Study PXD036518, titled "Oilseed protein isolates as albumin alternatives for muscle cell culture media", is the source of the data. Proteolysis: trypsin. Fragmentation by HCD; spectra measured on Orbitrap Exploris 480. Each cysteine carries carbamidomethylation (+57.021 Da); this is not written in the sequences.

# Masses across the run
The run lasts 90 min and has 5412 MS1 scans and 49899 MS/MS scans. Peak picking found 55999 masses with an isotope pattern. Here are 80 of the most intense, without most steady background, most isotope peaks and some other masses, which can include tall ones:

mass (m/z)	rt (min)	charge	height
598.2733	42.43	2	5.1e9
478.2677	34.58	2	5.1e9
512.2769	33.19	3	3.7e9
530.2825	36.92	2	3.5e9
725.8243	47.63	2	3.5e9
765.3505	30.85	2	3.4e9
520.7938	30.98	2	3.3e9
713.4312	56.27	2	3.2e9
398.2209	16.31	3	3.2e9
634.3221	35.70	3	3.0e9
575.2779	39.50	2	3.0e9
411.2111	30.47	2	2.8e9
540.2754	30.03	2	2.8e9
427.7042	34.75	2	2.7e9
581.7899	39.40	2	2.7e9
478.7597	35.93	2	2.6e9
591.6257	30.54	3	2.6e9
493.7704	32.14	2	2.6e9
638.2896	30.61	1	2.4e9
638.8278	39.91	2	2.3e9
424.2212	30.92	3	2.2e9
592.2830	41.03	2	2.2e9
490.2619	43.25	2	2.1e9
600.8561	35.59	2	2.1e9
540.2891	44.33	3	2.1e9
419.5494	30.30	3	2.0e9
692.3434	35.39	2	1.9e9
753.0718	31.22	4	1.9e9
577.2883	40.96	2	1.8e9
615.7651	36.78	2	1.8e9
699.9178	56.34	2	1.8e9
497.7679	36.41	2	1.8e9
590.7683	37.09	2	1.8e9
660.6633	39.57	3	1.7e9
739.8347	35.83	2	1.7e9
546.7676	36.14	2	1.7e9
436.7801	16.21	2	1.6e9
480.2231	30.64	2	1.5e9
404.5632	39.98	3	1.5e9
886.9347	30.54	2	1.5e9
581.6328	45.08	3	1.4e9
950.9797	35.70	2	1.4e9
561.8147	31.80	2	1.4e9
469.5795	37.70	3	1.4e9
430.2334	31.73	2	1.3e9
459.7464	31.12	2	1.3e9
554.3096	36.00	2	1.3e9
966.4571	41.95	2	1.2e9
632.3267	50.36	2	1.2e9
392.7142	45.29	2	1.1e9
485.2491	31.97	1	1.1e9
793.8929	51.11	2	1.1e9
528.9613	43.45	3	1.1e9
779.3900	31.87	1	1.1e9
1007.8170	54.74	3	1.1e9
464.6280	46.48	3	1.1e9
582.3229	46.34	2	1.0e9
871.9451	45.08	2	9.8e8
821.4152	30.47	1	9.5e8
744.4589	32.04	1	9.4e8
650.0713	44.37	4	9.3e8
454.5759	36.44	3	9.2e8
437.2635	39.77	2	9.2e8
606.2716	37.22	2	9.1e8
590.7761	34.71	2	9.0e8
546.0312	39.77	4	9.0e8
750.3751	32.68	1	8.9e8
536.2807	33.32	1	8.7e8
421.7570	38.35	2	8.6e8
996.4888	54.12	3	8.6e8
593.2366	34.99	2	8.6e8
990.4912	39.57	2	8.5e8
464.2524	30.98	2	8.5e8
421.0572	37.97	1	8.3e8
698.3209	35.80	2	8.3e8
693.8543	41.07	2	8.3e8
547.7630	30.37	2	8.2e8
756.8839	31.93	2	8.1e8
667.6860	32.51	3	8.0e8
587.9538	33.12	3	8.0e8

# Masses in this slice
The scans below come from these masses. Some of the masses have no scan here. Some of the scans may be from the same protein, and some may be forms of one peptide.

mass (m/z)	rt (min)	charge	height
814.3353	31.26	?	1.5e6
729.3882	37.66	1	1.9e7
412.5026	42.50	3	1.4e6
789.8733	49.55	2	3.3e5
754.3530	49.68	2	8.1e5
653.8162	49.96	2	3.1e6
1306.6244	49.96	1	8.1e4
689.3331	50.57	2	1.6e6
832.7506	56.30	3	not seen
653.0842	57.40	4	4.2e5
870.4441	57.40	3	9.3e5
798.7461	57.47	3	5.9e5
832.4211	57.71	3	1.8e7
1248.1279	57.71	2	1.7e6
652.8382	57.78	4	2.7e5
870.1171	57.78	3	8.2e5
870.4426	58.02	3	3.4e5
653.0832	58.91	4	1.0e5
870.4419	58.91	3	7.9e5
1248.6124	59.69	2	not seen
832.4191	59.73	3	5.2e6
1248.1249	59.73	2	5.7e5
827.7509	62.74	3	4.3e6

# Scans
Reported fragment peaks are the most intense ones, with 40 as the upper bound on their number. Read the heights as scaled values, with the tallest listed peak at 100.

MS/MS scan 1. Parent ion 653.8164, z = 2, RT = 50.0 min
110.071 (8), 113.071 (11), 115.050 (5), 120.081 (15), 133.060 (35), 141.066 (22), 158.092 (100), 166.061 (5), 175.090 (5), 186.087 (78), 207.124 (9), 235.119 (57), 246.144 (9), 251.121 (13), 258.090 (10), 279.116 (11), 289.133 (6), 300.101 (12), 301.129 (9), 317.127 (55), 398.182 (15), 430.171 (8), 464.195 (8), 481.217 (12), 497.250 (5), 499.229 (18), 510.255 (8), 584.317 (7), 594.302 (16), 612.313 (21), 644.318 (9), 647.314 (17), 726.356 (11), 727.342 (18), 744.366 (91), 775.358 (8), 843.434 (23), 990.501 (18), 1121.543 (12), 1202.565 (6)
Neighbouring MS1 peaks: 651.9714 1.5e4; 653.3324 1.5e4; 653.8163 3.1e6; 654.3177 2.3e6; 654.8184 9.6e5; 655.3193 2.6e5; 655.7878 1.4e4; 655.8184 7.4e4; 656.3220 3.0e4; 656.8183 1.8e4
Ranking:
- NAMFVPHYTLN 99%
Marked peaks:
158.092 → a2
744.366 → y6
186.087 → b2
235.119 → internal PH
317.127 → b3
133.060 → y1
843.434 → y7
612.313 → internal PHYTL
990.501 → y8
499.229 → internal PHYT
727.342 → y6-NH3
647.314 → y5
398.182 → internal PHY
120.081 → immonium F
251.121 → internal MF-CO
1121.543 → y9
300.101 → b3-NH3
726.356 → y6-H2O
279.116 → internal MF
246.144 → y2
301.129 → internal HY
207.124 → internal PH-CO
110.071 → immonium H
510.255 → y4
464.195 → b4
289.133 → a3
497.250 → internal VPHY
115.050 → y1-H2O

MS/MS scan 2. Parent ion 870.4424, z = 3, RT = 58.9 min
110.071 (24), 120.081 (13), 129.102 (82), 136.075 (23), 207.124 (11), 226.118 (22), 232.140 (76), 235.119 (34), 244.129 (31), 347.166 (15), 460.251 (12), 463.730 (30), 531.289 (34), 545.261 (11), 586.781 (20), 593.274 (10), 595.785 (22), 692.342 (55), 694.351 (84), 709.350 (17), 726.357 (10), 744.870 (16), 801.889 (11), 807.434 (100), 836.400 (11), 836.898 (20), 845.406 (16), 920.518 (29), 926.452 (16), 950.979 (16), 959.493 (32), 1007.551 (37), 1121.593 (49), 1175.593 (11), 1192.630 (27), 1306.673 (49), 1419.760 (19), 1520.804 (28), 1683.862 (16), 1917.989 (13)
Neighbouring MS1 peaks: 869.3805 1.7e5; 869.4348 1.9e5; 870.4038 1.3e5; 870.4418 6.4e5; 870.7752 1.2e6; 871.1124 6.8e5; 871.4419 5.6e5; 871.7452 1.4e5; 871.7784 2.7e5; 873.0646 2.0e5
Ranking:
- KN(deam)AMFVPHYTLNANSIIYALN(deam)GR 95%
Marked peaks:
807.434 → y7
694.351 → y6
232.140 → y2
692.342 → b6
1121.593 → y10
1306.673 → y12
1007.551 → y9
235.119 → internal PH
531.289 → y5
959.493 → y17²⁺
244.129 → b2
463.730 → b8²⁺
920.518 → y8
1520.804 → y14
1192.630 → y11
110.071 → immonium H
136.075 → immonium Y
226.118 → b2-H2O
595.785 → b10²⁺
586.781 → b10-H2O²⁺
836.898 → b15-NH3²⁺
1419.760 → y13
709.350 → b12²⁺
744.870 → b13²⁺
845.406 → b15²⁺
1683.862 → y15
950.979 → y17-NH3²⁺
926.452 → b8
347.166 → y3
120.081 → immonium F
1917.989 → y17
460.251 → y4
1175.593 → y11-NH3
836.400 → b15-H2O²⁺
545.261 → b9²⁺
207.124 → internal PH-CO
801.889 → b14²⁺
726.357 → internal PHYTLN
593.274 → b5

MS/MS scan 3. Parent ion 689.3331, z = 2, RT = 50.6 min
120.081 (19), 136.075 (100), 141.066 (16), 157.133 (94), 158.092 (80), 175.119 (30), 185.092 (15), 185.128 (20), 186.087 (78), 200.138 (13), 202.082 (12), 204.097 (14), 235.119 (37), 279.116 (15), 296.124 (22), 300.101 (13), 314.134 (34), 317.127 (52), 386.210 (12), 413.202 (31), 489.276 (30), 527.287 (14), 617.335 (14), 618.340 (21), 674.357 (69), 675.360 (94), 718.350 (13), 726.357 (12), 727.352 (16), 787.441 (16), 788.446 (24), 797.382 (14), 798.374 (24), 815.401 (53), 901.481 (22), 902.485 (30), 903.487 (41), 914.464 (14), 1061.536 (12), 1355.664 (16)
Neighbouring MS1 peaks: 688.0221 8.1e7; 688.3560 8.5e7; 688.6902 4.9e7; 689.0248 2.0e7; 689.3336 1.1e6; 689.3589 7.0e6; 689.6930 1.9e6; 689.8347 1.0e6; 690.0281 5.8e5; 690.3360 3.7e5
Compared with scan 1, this peptide measures about 71.03 Da heavier. Recurring here: scan 1's b2 and b3. Moved by the same mass: that scan's y1 to 204.097 (y2 here), y5 to 718.350 (y6 here), y6 to 815.401 (y7 here), y7 to 914.464 (y8 here), y8 to 1061.536 (y9 here).
Ranking:
- NAMFVPHYTLNA 99%
Marked peaks:
136.075 → immonium Y
158.092 → a2
186.087 → b2
815.401 → y7
317.127 → b3
798.374 → y7-NH3
120.081 → immonium F
204.097 → y2
914.464 → y8
718.350 → y6
300.101 → b3-NH3
726.357 → internal PHYTLN
1061.536 → y9

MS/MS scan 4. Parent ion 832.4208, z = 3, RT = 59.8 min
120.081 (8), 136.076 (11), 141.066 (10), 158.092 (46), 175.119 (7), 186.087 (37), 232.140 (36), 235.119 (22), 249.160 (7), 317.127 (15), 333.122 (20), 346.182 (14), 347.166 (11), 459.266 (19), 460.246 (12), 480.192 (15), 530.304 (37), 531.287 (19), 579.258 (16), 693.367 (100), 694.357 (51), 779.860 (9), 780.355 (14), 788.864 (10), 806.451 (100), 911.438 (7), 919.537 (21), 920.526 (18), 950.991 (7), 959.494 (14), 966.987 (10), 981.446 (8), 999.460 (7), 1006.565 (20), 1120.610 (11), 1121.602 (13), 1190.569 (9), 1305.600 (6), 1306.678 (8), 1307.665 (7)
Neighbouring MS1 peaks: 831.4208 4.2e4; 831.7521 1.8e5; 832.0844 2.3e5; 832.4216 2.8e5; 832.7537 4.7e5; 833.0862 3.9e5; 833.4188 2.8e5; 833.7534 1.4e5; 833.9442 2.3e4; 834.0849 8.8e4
Compared with scan 2, the neutral mass is about 114.06 Da lighter. Shared peaks include scan 2's y2. Shifted by that mass: that scan's y4 to 346.182 (y3 here), y7 to 693.367 (y6 here), y8 to 806.451 (y7 here).
Ranking:
- NAM(ox)FVPHYTLNANSIIYALNGR 99%
Marked peaks:
806.451 → y7
693.367 → y6
158.092 → a2
530.304 → y5
186.087 → b2
232.140 → y2
235.119 → internal PH
919.537 → y8
333.122 → b3
1006.565 → y9
459.266 → y4
579.258 → b5
480.192 → b4
346.182 → y3
780.355 → b14-NH3²⁺
136.076 → immonium Y
1120.610 → y10
788.864 → b14²⁺
1190.569 → b10
779.860 → b14-H2O²⁺
120.081 → immonium F
175.119 → y1

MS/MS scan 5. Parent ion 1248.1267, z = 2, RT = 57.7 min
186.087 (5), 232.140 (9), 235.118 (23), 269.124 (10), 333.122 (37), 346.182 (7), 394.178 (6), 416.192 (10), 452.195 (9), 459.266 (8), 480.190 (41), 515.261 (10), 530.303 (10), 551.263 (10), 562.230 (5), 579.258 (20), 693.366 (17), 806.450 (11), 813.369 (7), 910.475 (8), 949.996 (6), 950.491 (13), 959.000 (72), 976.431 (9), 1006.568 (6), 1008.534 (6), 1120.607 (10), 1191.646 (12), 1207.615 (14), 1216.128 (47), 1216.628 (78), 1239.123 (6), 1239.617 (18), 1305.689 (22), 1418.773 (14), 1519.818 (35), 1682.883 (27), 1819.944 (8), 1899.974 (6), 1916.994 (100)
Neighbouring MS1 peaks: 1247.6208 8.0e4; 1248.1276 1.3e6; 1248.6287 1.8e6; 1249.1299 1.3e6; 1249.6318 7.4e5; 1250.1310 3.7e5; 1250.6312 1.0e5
The same neutral mass as scan 4, at another charge, but 2 min earlier. Shared peaks include that scan's y2, y3, y4, y5, y6, y7, y9 and y10.
Ranking:
- NAM(ox)FVPHYTLNANSIIYALNGR 99%
Marked peaks:
1916.994 → y17
1216.628 → p-CH4SO²⁺ 13C
959.000 → y17²⁺
1216.128 → p-CH4SO²⁺
480.190 → b4
333.122 → b3
1519.818 → y14
1682.883 → y15
235.118 → internal PH
1305.689 → y12
579.258 → b5
1239.617 → p-NH3²⁺
693.366 → y6
1418.773 → y13
950.491 → y17-NH3²⁺
1191.646 → y11
806.450 → y7
416.192 → b4-CH4SO
269.124 → b3-CH4SO
1120.607 → y10
530.303 → y5
551.263 → a5
515.261 → b5-CH4SO
452.195 → a4
232.140 → y2
976.431 → b8
1819.944 → y16
910.475 → y16²⁺
459.266 → y4
346.182 → y3
813.369 → b7
949.996 → y17-H2O²⁺
1008.534 → y18²⁺
1899.974 → y17-NH3
1239.123 → p-H2O²⁺
1006.568 → y9
394.178 → internal M(ox)FV
186.087 → b2
562.230 → b5-NH3

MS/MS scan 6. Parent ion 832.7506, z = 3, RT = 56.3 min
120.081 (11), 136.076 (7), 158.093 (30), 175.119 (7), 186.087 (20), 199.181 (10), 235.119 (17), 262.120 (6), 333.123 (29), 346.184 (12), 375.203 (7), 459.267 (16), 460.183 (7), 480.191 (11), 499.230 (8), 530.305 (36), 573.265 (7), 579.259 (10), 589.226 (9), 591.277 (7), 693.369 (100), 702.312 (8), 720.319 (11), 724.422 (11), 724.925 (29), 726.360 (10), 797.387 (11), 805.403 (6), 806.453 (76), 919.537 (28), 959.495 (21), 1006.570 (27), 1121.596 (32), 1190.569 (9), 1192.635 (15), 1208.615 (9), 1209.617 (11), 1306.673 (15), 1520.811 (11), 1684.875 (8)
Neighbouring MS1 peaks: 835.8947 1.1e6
Compared with scan 4, this peptide measures about 0.99 Da heavier. Shared peaks include that scan's y1, y3, y4, y5, y6, y7, y8 and y9. Moved by the same mass: that scan's y10 to 1121.596.
Ranking:
- NAM(ox)FVPHYTLNAN(deam)SIIYALNGR 99%
Marked peaks:
693.369 → y6
806.453 → y7
530.305 → y5
1121.596 → y10
158.093 → a2
333.123 → b3
919.537 → y8
1006.570 → y9
959.495 → y17²⁺
186.087 → b2
235.119 → internal PH
459.267 → y4
1192.635 → y11
1306.673 → y12
346.184 → y3
120.081 → immonium F
480.191 → b4
1520.811 → y14
726.360 → internal PHYTLN
579.259 → b5
1190.569 → b10
499.230 → internal PHYT
175.119 → y1
136.076 → immonium Y

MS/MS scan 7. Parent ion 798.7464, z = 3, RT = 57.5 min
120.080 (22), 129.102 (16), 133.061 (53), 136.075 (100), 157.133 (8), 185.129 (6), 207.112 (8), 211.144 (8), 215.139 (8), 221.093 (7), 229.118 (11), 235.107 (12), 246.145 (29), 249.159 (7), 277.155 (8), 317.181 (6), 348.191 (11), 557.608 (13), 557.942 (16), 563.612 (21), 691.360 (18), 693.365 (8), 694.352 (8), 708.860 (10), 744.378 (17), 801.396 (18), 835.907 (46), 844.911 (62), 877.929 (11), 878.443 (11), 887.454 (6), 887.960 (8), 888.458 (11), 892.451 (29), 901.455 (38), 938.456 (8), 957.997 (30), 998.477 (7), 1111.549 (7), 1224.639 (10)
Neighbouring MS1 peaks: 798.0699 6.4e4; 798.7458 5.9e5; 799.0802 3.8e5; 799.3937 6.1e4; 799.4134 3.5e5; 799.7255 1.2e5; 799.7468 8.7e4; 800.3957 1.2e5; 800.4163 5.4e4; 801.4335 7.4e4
Ranking:
- KNAMFVPHYTLNANSIIYALN 99%
Marked peaks:
136.075 → immonium Y
844.911 → b15²⁺
133.061 → y1
835.907 → b15-H2O²⁺
901.455 → b16²⁺
957.997 → b17²⁺
892.451 → b16-H2O²⁺
246.145 → y2
120.080 → immonium F
691.360 → b6
801.396 → b14²⁺
744.378 → b13²⁺
235.107 → internal YA
229.118 → y2-NH3
348.191 → internal IYA
708.860 → b12²⁺
694.352 → y18³⁺
157.133 → internal AL-CO
277.155 → internal IY
207.112 → internal YA-CO
215.139 → internal TL
249.159 → internal IY-CO
185.129 → internal AL
317.181 → y3

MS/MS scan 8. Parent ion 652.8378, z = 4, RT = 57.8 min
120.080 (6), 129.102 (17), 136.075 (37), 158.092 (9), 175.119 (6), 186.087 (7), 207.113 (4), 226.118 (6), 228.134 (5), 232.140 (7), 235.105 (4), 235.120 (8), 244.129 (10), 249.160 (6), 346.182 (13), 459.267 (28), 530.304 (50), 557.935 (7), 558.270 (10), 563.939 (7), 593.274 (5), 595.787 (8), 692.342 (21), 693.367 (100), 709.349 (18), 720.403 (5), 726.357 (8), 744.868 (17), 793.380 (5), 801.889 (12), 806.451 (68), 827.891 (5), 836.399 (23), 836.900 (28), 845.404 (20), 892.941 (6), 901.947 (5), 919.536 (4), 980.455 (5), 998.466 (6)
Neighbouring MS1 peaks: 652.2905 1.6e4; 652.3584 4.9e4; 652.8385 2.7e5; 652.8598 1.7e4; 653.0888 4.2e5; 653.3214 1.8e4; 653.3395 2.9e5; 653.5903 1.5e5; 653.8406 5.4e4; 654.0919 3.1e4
Compared with scan 2, this peptide measures about 0.98 Da lighter. Recurring here: scan 2's b5, b6, b10²⁺, b12²⁺, b13²⁺, b14²⁺, b15²⁺ and y2. Moved by the same mass: that scan's y3 to 346.182, y4 to 459.267, y5 to 530.304, y6 to 693.367, y7 to 806.451.
Ranking:
- KN(deam)AMFVPHYTLNANSIIYALNGR 95%
Marked peaks:
693.367 → y6
806.451 → y7
530.304 → y5
136.075 → immonium Y
836.900 → b15-H2O²⁺ 13C
459.267 → y4
836.399 → b15-H2O²⁺
692.342 → b6
845.404 → b15²⁺
709.349 → b12²⁺
744.868 → b13²⁺
346.182 → y3
801.889 → b14²⁺
244.129 → b2
158.092 → y1-NH3
595.787 → b10²⁺
726.357 → internal PHYTLN
235.120 → internal PH
563.939 → b15³⁺
232.140 → y2
186.087 → internal NA
226.118 → b2-H2O
120.080 → immonium F
892.941 → b16-H2O²⁺
175.119 → y1
901.947 → b16²⁺
593.274 → b5
228.134 → internal LN
793.380 → b14-NH3²⁺
919.536 → y8

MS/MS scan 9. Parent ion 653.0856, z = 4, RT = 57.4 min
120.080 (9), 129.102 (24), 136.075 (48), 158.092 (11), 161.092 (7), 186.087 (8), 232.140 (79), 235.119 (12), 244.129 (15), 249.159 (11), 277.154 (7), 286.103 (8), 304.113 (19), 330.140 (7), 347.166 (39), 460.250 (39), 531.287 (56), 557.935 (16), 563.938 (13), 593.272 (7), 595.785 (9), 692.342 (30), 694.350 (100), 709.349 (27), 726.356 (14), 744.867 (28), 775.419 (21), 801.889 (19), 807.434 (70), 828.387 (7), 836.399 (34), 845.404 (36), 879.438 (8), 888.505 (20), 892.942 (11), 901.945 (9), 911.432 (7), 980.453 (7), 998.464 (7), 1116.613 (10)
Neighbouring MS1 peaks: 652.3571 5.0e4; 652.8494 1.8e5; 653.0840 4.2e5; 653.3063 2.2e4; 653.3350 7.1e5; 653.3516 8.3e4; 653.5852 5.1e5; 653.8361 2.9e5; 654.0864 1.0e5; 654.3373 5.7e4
The same neutral mass as scan 2, in a different charge state, but 2 min earlier. The peaks in common include scan 2's b14²⁺, b15²⁺, y2, y3, y4, y5, y6 and y7.
Ranking:
- KN(deam)AMFVPHYTLNANSIIYALN(deam)GR 98%
Marked peaks:
694.350 → y6
232.140 → y2
807.434 → y7
531.287 → y5
136.075 → immonium Y
460.250 → y4
347.166 → y3
845.404 → b15²⁺
836.399 → b15-H2O²⁺
692.342 → b6
744.867 → b13²⁺
709.349 → b12²⁺
801.889 → b14²⁺
244.129 → b2
726.356 → internal PHYTLN
563.938 → b15³⁺
235.119 → internal PH
892.942 → b16-H2O²⁺
249.159 → internal IY-CO
158.092 → y1-NH3
595.785 → b10²⁺
901.945 → b16²⁺
120.080 → immonium F
186.087 → internal NA
593.272 → b5
330.140 → y3-NH3
277.154 → internal IY

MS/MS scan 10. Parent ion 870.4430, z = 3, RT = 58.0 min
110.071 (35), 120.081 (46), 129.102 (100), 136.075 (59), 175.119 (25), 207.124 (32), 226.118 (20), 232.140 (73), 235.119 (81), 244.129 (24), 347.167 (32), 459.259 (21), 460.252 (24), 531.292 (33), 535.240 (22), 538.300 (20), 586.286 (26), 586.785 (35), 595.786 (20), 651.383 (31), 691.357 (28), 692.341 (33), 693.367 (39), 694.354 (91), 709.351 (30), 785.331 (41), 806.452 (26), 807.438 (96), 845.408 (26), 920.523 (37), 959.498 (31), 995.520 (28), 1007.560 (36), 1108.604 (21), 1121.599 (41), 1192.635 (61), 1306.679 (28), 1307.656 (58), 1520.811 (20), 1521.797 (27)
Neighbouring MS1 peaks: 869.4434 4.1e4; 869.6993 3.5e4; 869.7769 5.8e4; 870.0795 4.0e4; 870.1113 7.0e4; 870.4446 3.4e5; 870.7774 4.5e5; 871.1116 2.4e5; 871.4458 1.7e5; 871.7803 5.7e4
The same precursor as scan 2. Recurring here: that scan's y7, y8, y9, y10, y11, y12, y14 and y17²⁺.
Ranking:
- KN(deam)AMFVPHYTLNANSIIYALN(deam)GR 90%
Marked peaks:
807.438 → y7
694.354 → y6
235.119 → internal PH
232.140 → y2
1192.635 → y11
136.075 → immonium Y
120.081 → immonium F
1121.599 → y10
920.523 → y8
1007.560 → y9
586.785 → b10-H2O²⁺
110.071 → immonium H
692.341 → b6
531.292 → y5
207.124 → internal PH-CO
347.167 → y3
959.498 → y17²⁺
709.351 → b12²⁺
1306.679 → y12
845.408 → b15²⁺
175.119 → y1
244.129 → b2
460.252 → y4
595.786 → b10²⁺
226.118 → b2-H2O
1520.811 → y14

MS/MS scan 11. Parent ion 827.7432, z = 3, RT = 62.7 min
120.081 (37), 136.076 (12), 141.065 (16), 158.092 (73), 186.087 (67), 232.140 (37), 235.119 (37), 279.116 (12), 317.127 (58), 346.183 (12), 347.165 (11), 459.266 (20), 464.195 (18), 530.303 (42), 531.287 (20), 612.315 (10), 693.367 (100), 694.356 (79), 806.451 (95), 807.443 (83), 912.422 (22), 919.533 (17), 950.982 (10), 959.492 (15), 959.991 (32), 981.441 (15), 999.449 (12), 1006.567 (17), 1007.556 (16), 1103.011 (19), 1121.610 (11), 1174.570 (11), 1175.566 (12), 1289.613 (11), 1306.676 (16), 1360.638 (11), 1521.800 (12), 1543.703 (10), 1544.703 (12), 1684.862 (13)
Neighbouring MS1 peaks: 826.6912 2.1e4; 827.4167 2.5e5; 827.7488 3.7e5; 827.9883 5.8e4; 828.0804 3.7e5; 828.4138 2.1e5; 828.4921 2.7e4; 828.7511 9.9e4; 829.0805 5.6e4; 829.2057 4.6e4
Against scan 6, this peptide measures about 15.02 Da lighter. Shared peaks include that scan's b2, y3, y4, y5, y6, y7, y8 and y9.
Ranking:
- NAMFVPHYTLN(deam)AN(deam)SIIYALNGR 95%
Marked peaks:
693.367 → y6
806.451 → y7
158.092 → a2
186.087 → b2
317.127 → b3
530.303 → y5
120.081 → immonium F
235.119 → internal PH
232.140 → y2
959.991 → y17²⁺
459.266 → y4
464.195 → b4
919.533 → y8
1006.567 → y9
1684.862 → y15
136.076 → immonium Y
346.183 → y3
1521.800 → y14
279.116 → internal MF
1175.566 → b10 13C
1360.638 → b12
1174.570 → b10
612.315 → internal PHYTL
950.982 → y17-H2O²⁺

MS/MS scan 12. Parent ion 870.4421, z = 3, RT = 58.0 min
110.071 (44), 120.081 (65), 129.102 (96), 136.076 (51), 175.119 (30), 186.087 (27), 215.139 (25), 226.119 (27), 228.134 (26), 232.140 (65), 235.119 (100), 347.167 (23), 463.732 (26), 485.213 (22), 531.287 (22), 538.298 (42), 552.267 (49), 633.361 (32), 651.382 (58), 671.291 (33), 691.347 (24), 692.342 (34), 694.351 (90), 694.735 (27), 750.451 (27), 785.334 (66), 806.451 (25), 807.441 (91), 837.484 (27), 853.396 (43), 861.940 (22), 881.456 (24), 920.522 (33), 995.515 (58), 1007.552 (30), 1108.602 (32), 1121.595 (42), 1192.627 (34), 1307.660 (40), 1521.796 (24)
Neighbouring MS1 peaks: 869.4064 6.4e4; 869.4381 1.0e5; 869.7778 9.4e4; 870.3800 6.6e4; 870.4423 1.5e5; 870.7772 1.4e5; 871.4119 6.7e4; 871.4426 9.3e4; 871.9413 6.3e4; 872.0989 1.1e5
The same precursor as scan 2. A modification may sit on another residue here, which would move the fragments between the two sites. The peaks in common include that scan's y3, y5, y6, y7, y8, y9, y10 and y11.
Ranking:
- KNAMFVPHYTLN(deam)ANSIIYALN(deam)GR 80%
- KN(deam)AMFVPHYTLNANSIIYALN(deam)GR 15%
These differ only in where the modification sits.
Marked peaks, taking the likeliest candidate:
235.119 → internal PH
807.441 → y7
694.351 → y6
120.081 → immonium F
232.140 → y2
136.076 → immonium Y
110.071 → immonium H
1121.595 → y10
1307.660 → y12
1192.627 → y11
920.522 → y8
1007.552 → y9
175.119 → y1
226.119 → b2-NH3
186.087 → internal NA
215.139 → internal TL
1521.796 → y14
347.167 → y3
531.287 → y5

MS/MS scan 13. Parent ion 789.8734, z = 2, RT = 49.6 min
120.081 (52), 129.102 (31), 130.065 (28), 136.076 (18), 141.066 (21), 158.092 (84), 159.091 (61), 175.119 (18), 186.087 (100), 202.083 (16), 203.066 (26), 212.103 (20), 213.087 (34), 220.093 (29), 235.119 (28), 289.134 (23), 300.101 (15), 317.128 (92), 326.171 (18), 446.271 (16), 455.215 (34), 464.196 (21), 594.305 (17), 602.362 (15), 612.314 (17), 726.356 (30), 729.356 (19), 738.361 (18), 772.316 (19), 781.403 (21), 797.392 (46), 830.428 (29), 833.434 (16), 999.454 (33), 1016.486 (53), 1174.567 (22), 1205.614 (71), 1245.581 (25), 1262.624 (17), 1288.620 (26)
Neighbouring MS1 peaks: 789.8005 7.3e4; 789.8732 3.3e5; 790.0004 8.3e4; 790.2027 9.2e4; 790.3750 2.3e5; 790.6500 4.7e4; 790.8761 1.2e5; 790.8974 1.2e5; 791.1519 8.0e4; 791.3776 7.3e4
Against scan 3, this peptide measures about 201.08 Da heavier. The peaks in common include that scan's b2 and b3. Shifted by that mass: that scan's y7 to 1016.486 (y9 here), y9 to 1262.624 (y11 here).
Ranking:
- NAMFVPHYTLNANS 99%
Marked peaks:
186.087 → b2
317.128 → b3
158.092 → a2
1016.486 → y9
120.081 → immonium F
797.392 → b7
999.454 → y9-NH3
726.356 → internal PHYTLN
220.093 → y2
235.119 → internal PH
1288.620 → b11
203.066 → y2-NH3
1245.581 → y11-NH3
289.134 → a3
1174.567 → b10
464.196 → b4
136.076 → immonium Y
612.314 → internal PHYTL
1262.624 → y11
202.083 → y2-H2O
300.101 → b3-NH3

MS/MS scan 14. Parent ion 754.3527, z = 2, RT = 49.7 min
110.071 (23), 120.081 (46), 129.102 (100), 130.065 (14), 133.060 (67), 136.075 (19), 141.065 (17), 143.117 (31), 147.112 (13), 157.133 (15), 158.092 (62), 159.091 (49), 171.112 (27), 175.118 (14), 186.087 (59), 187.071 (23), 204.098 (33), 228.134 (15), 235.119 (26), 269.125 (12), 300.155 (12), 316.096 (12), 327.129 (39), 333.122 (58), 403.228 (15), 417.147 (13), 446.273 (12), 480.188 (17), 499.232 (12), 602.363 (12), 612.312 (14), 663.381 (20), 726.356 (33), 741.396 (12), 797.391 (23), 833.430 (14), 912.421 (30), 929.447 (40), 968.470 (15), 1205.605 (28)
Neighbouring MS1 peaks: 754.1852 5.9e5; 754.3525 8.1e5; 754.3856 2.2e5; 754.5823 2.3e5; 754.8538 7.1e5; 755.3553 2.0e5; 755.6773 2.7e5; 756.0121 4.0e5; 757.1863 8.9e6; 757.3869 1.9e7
Compared with scan 5, the neutral mass is about 987.55 Da lighter. The peaks in common include scan 5's b2, b3 and b4. Moved by the same mass: scan 5's y10 to 133.060 (y1 here), y11 to 204.098 (y2 here), y17 to 929.447 (y8 here).
Ranking:
- NAM(ox)FVPHYTLNAN 99%
Marked peaks:
133.060 → y1
158.092 → a2
186.087 → b2
333.122 → b3
120.081 → immonium F
929.447 → y8
204.098 → y2
726.356 → internal PHYTLN
912.421 → y8-NH3
235.119 → internal PH
187.071 → y2-NH3
110.071 → immonium H
136.075 → immonium Y
480.188 → b4
228.134 → internal LN
612.312 → b6-CH4SO
499.232 → internal PHYT
316.096 → b3-NH3
269.125 → b3-CH4SO

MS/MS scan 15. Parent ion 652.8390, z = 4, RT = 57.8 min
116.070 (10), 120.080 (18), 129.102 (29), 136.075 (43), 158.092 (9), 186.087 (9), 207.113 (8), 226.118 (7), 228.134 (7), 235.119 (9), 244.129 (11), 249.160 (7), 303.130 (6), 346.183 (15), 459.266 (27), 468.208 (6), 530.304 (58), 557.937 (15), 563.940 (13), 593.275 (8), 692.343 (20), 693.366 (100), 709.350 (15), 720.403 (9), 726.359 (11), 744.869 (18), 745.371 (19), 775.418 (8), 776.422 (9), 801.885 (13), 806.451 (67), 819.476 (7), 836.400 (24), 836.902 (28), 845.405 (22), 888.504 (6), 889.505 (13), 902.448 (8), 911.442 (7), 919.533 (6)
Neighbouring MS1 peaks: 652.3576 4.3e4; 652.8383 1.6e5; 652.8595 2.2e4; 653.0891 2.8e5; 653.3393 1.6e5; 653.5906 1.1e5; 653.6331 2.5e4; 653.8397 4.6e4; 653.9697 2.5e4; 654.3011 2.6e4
The same precursor as scan 8 and at about the same time. Recurring here: scan 8's b15²⁺, b15³⁺, y3, y4, y5, y6, y7 and y8.
Ranking:
- KN(deam)AMFVPHYTLNANSIIYALNGR 95%
Marked peaks:
693.366 → y6
806.451 → y7
530.304 → y5
136.075 → immonium Y
836.902 → b15-H2O²⁺ 13C
459.266 → y4
836.400 → b15-H2O²⁺
845.405 → b15²⁺
692.343 → b6
745.371 → b13²⁺ 13C
744.869 → b13²⁺
120.080 → immonium F
709.350 → b12²⁺
346.183 → y3
563.940 → b15³⁺
801.885 → b14²⁺
244.129 → b2
726.359 → internal PHYTLN
186.087 → internal NA
158.092 → y1-NH3
235.119 → internal PH
593.275 → b5
226.118 → b2-H2O
228.134 → internal LN
919.533 → y8

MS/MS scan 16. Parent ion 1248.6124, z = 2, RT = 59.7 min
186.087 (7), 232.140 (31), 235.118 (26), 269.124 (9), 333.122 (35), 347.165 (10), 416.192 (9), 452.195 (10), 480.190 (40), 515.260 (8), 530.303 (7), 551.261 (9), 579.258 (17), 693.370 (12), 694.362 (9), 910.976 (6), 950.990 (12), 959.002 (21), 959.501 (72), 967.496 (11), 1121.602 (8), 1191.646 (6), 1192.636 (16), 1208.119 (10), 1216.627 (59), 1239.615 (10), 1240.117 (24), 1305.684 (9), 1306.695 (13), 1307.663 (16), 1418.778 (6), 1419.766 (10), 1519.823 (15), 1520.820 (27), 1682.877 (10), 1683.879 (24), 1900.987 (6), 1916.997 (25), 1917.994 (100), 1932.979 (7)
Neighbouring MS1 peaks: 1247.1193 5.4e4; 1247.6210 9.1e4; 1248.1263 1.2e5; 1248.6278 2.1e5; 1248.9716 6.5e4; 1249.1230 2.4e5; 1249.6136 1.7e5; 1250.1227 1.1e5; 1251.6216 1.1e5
Ranking:
- NAM(ox)FVPHYTLNAN(deam)SIIYALNGR 45%
- NAM(ox)FVPHYTLNANSIIYALN(deam)GR 35%
These differ only in where the modification sits.
Marked peaks, taking the likeliest candidate:
1917.994 → y17
959.501 → y17²⁺
1216.627 → p-CH4SO²⁺
480.190 → b4
333.122 → b3
232.140 → y2
1520.820 → y14
235.118 → internal PH
1683.879 → y15
1240.117 → p-NH3²⁺
579.258 → b5
1192.636 → y11
1306.695 → y12
693.370 → y6
950.990 → y17-NH3²⁺
1419.766 → y13
1239.615 → p-H2O²⁺
452.195 → a4
269.124 → b3-CH4SO
416.192 → b4-CH4SO
515.260 → b5-CH4SO
1121.602 → y10
186.087 → b2
530.303 → y5
1900.987 → y17-NH3
910.976 → y16²⁺

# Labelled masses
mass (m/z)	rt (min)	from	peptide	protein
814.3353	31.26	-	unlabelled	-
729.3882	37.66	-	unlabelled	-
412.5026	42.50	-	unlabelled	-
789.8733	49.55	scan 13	NAMFVPHYTLNANS	GY2
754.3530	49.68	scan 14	NAM(ox)FVPHYTLNAN	GY2
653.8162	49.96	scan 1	NAMFVPHYTLN	GY2
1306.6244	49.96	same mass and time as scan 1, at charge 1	NAMFVPHYTLN	GY2
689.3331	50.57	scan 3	NAMFVPHYTLNA	GY2
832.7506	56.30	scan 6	NAM(ox)FVPHYTLNAN(deam)SIIYALNGR	GY2
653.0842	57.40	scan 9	KN(deam)AMFVPHYTLNANSIIYALN(deam)GR	GY2
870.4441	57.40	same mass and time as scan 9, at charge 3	KN(deam)AMFVPHYTLNANSIIYALN(deam)GR	GY2
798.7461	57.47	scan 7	KNAMFVPHYTLNANSIIYALN	GY2
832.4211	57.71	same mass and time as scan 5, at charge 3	NAM(ox)FVPHYTLNANSIIYALNGR	GY2
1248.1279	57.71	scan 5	NAM(ox)FVPHYTLNANSIIYALNGR	GY2
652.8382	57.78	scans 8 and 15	KN(deam)AMFVPHYTLNANSIIYALNGR	GY2
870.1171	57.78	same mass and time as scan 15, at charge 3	KN(deam)AMFVPHYTLNANSIIYALNGR	GY2
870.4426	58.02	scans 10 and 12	KN(deam)AMFVPHYTLNANSIIYALN(deam)GR	GY2
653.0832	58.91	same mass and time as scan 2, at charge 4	KN(deam)AMFVPHYTLNANSIIYALN(deam)GR	GY2
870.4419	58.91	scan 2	KN(deam)AMFVPHYTLNANSIIYALN(deam)GR	GY2
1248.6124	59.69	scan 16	NAM(ox)FVPHYTLNAN(deam)SIIYALNGR (only a guess)	GY2, if the peptide is right
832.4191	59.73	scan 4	NAM(ox)FVPHYTLNANSIIYALNGR	GY2
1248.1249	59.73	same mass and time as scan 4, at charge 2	NAM(ox)FVPHYTLNANSIIYALNGR	GY2
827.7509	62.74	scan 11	NAMFVPHYTLN(deam)AN(deam)SIIYALNGR	GY2

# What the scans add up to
- Scans 1, 2, 3, 4, 5, 6, 7, 8, 9, 10, 11, 12, 13, 14 and 15: 7 peptides of Glycinin G2 (GY2, P04405). These scans cover residues 356-378 of its 485 residues. Scan 16 may belong here too.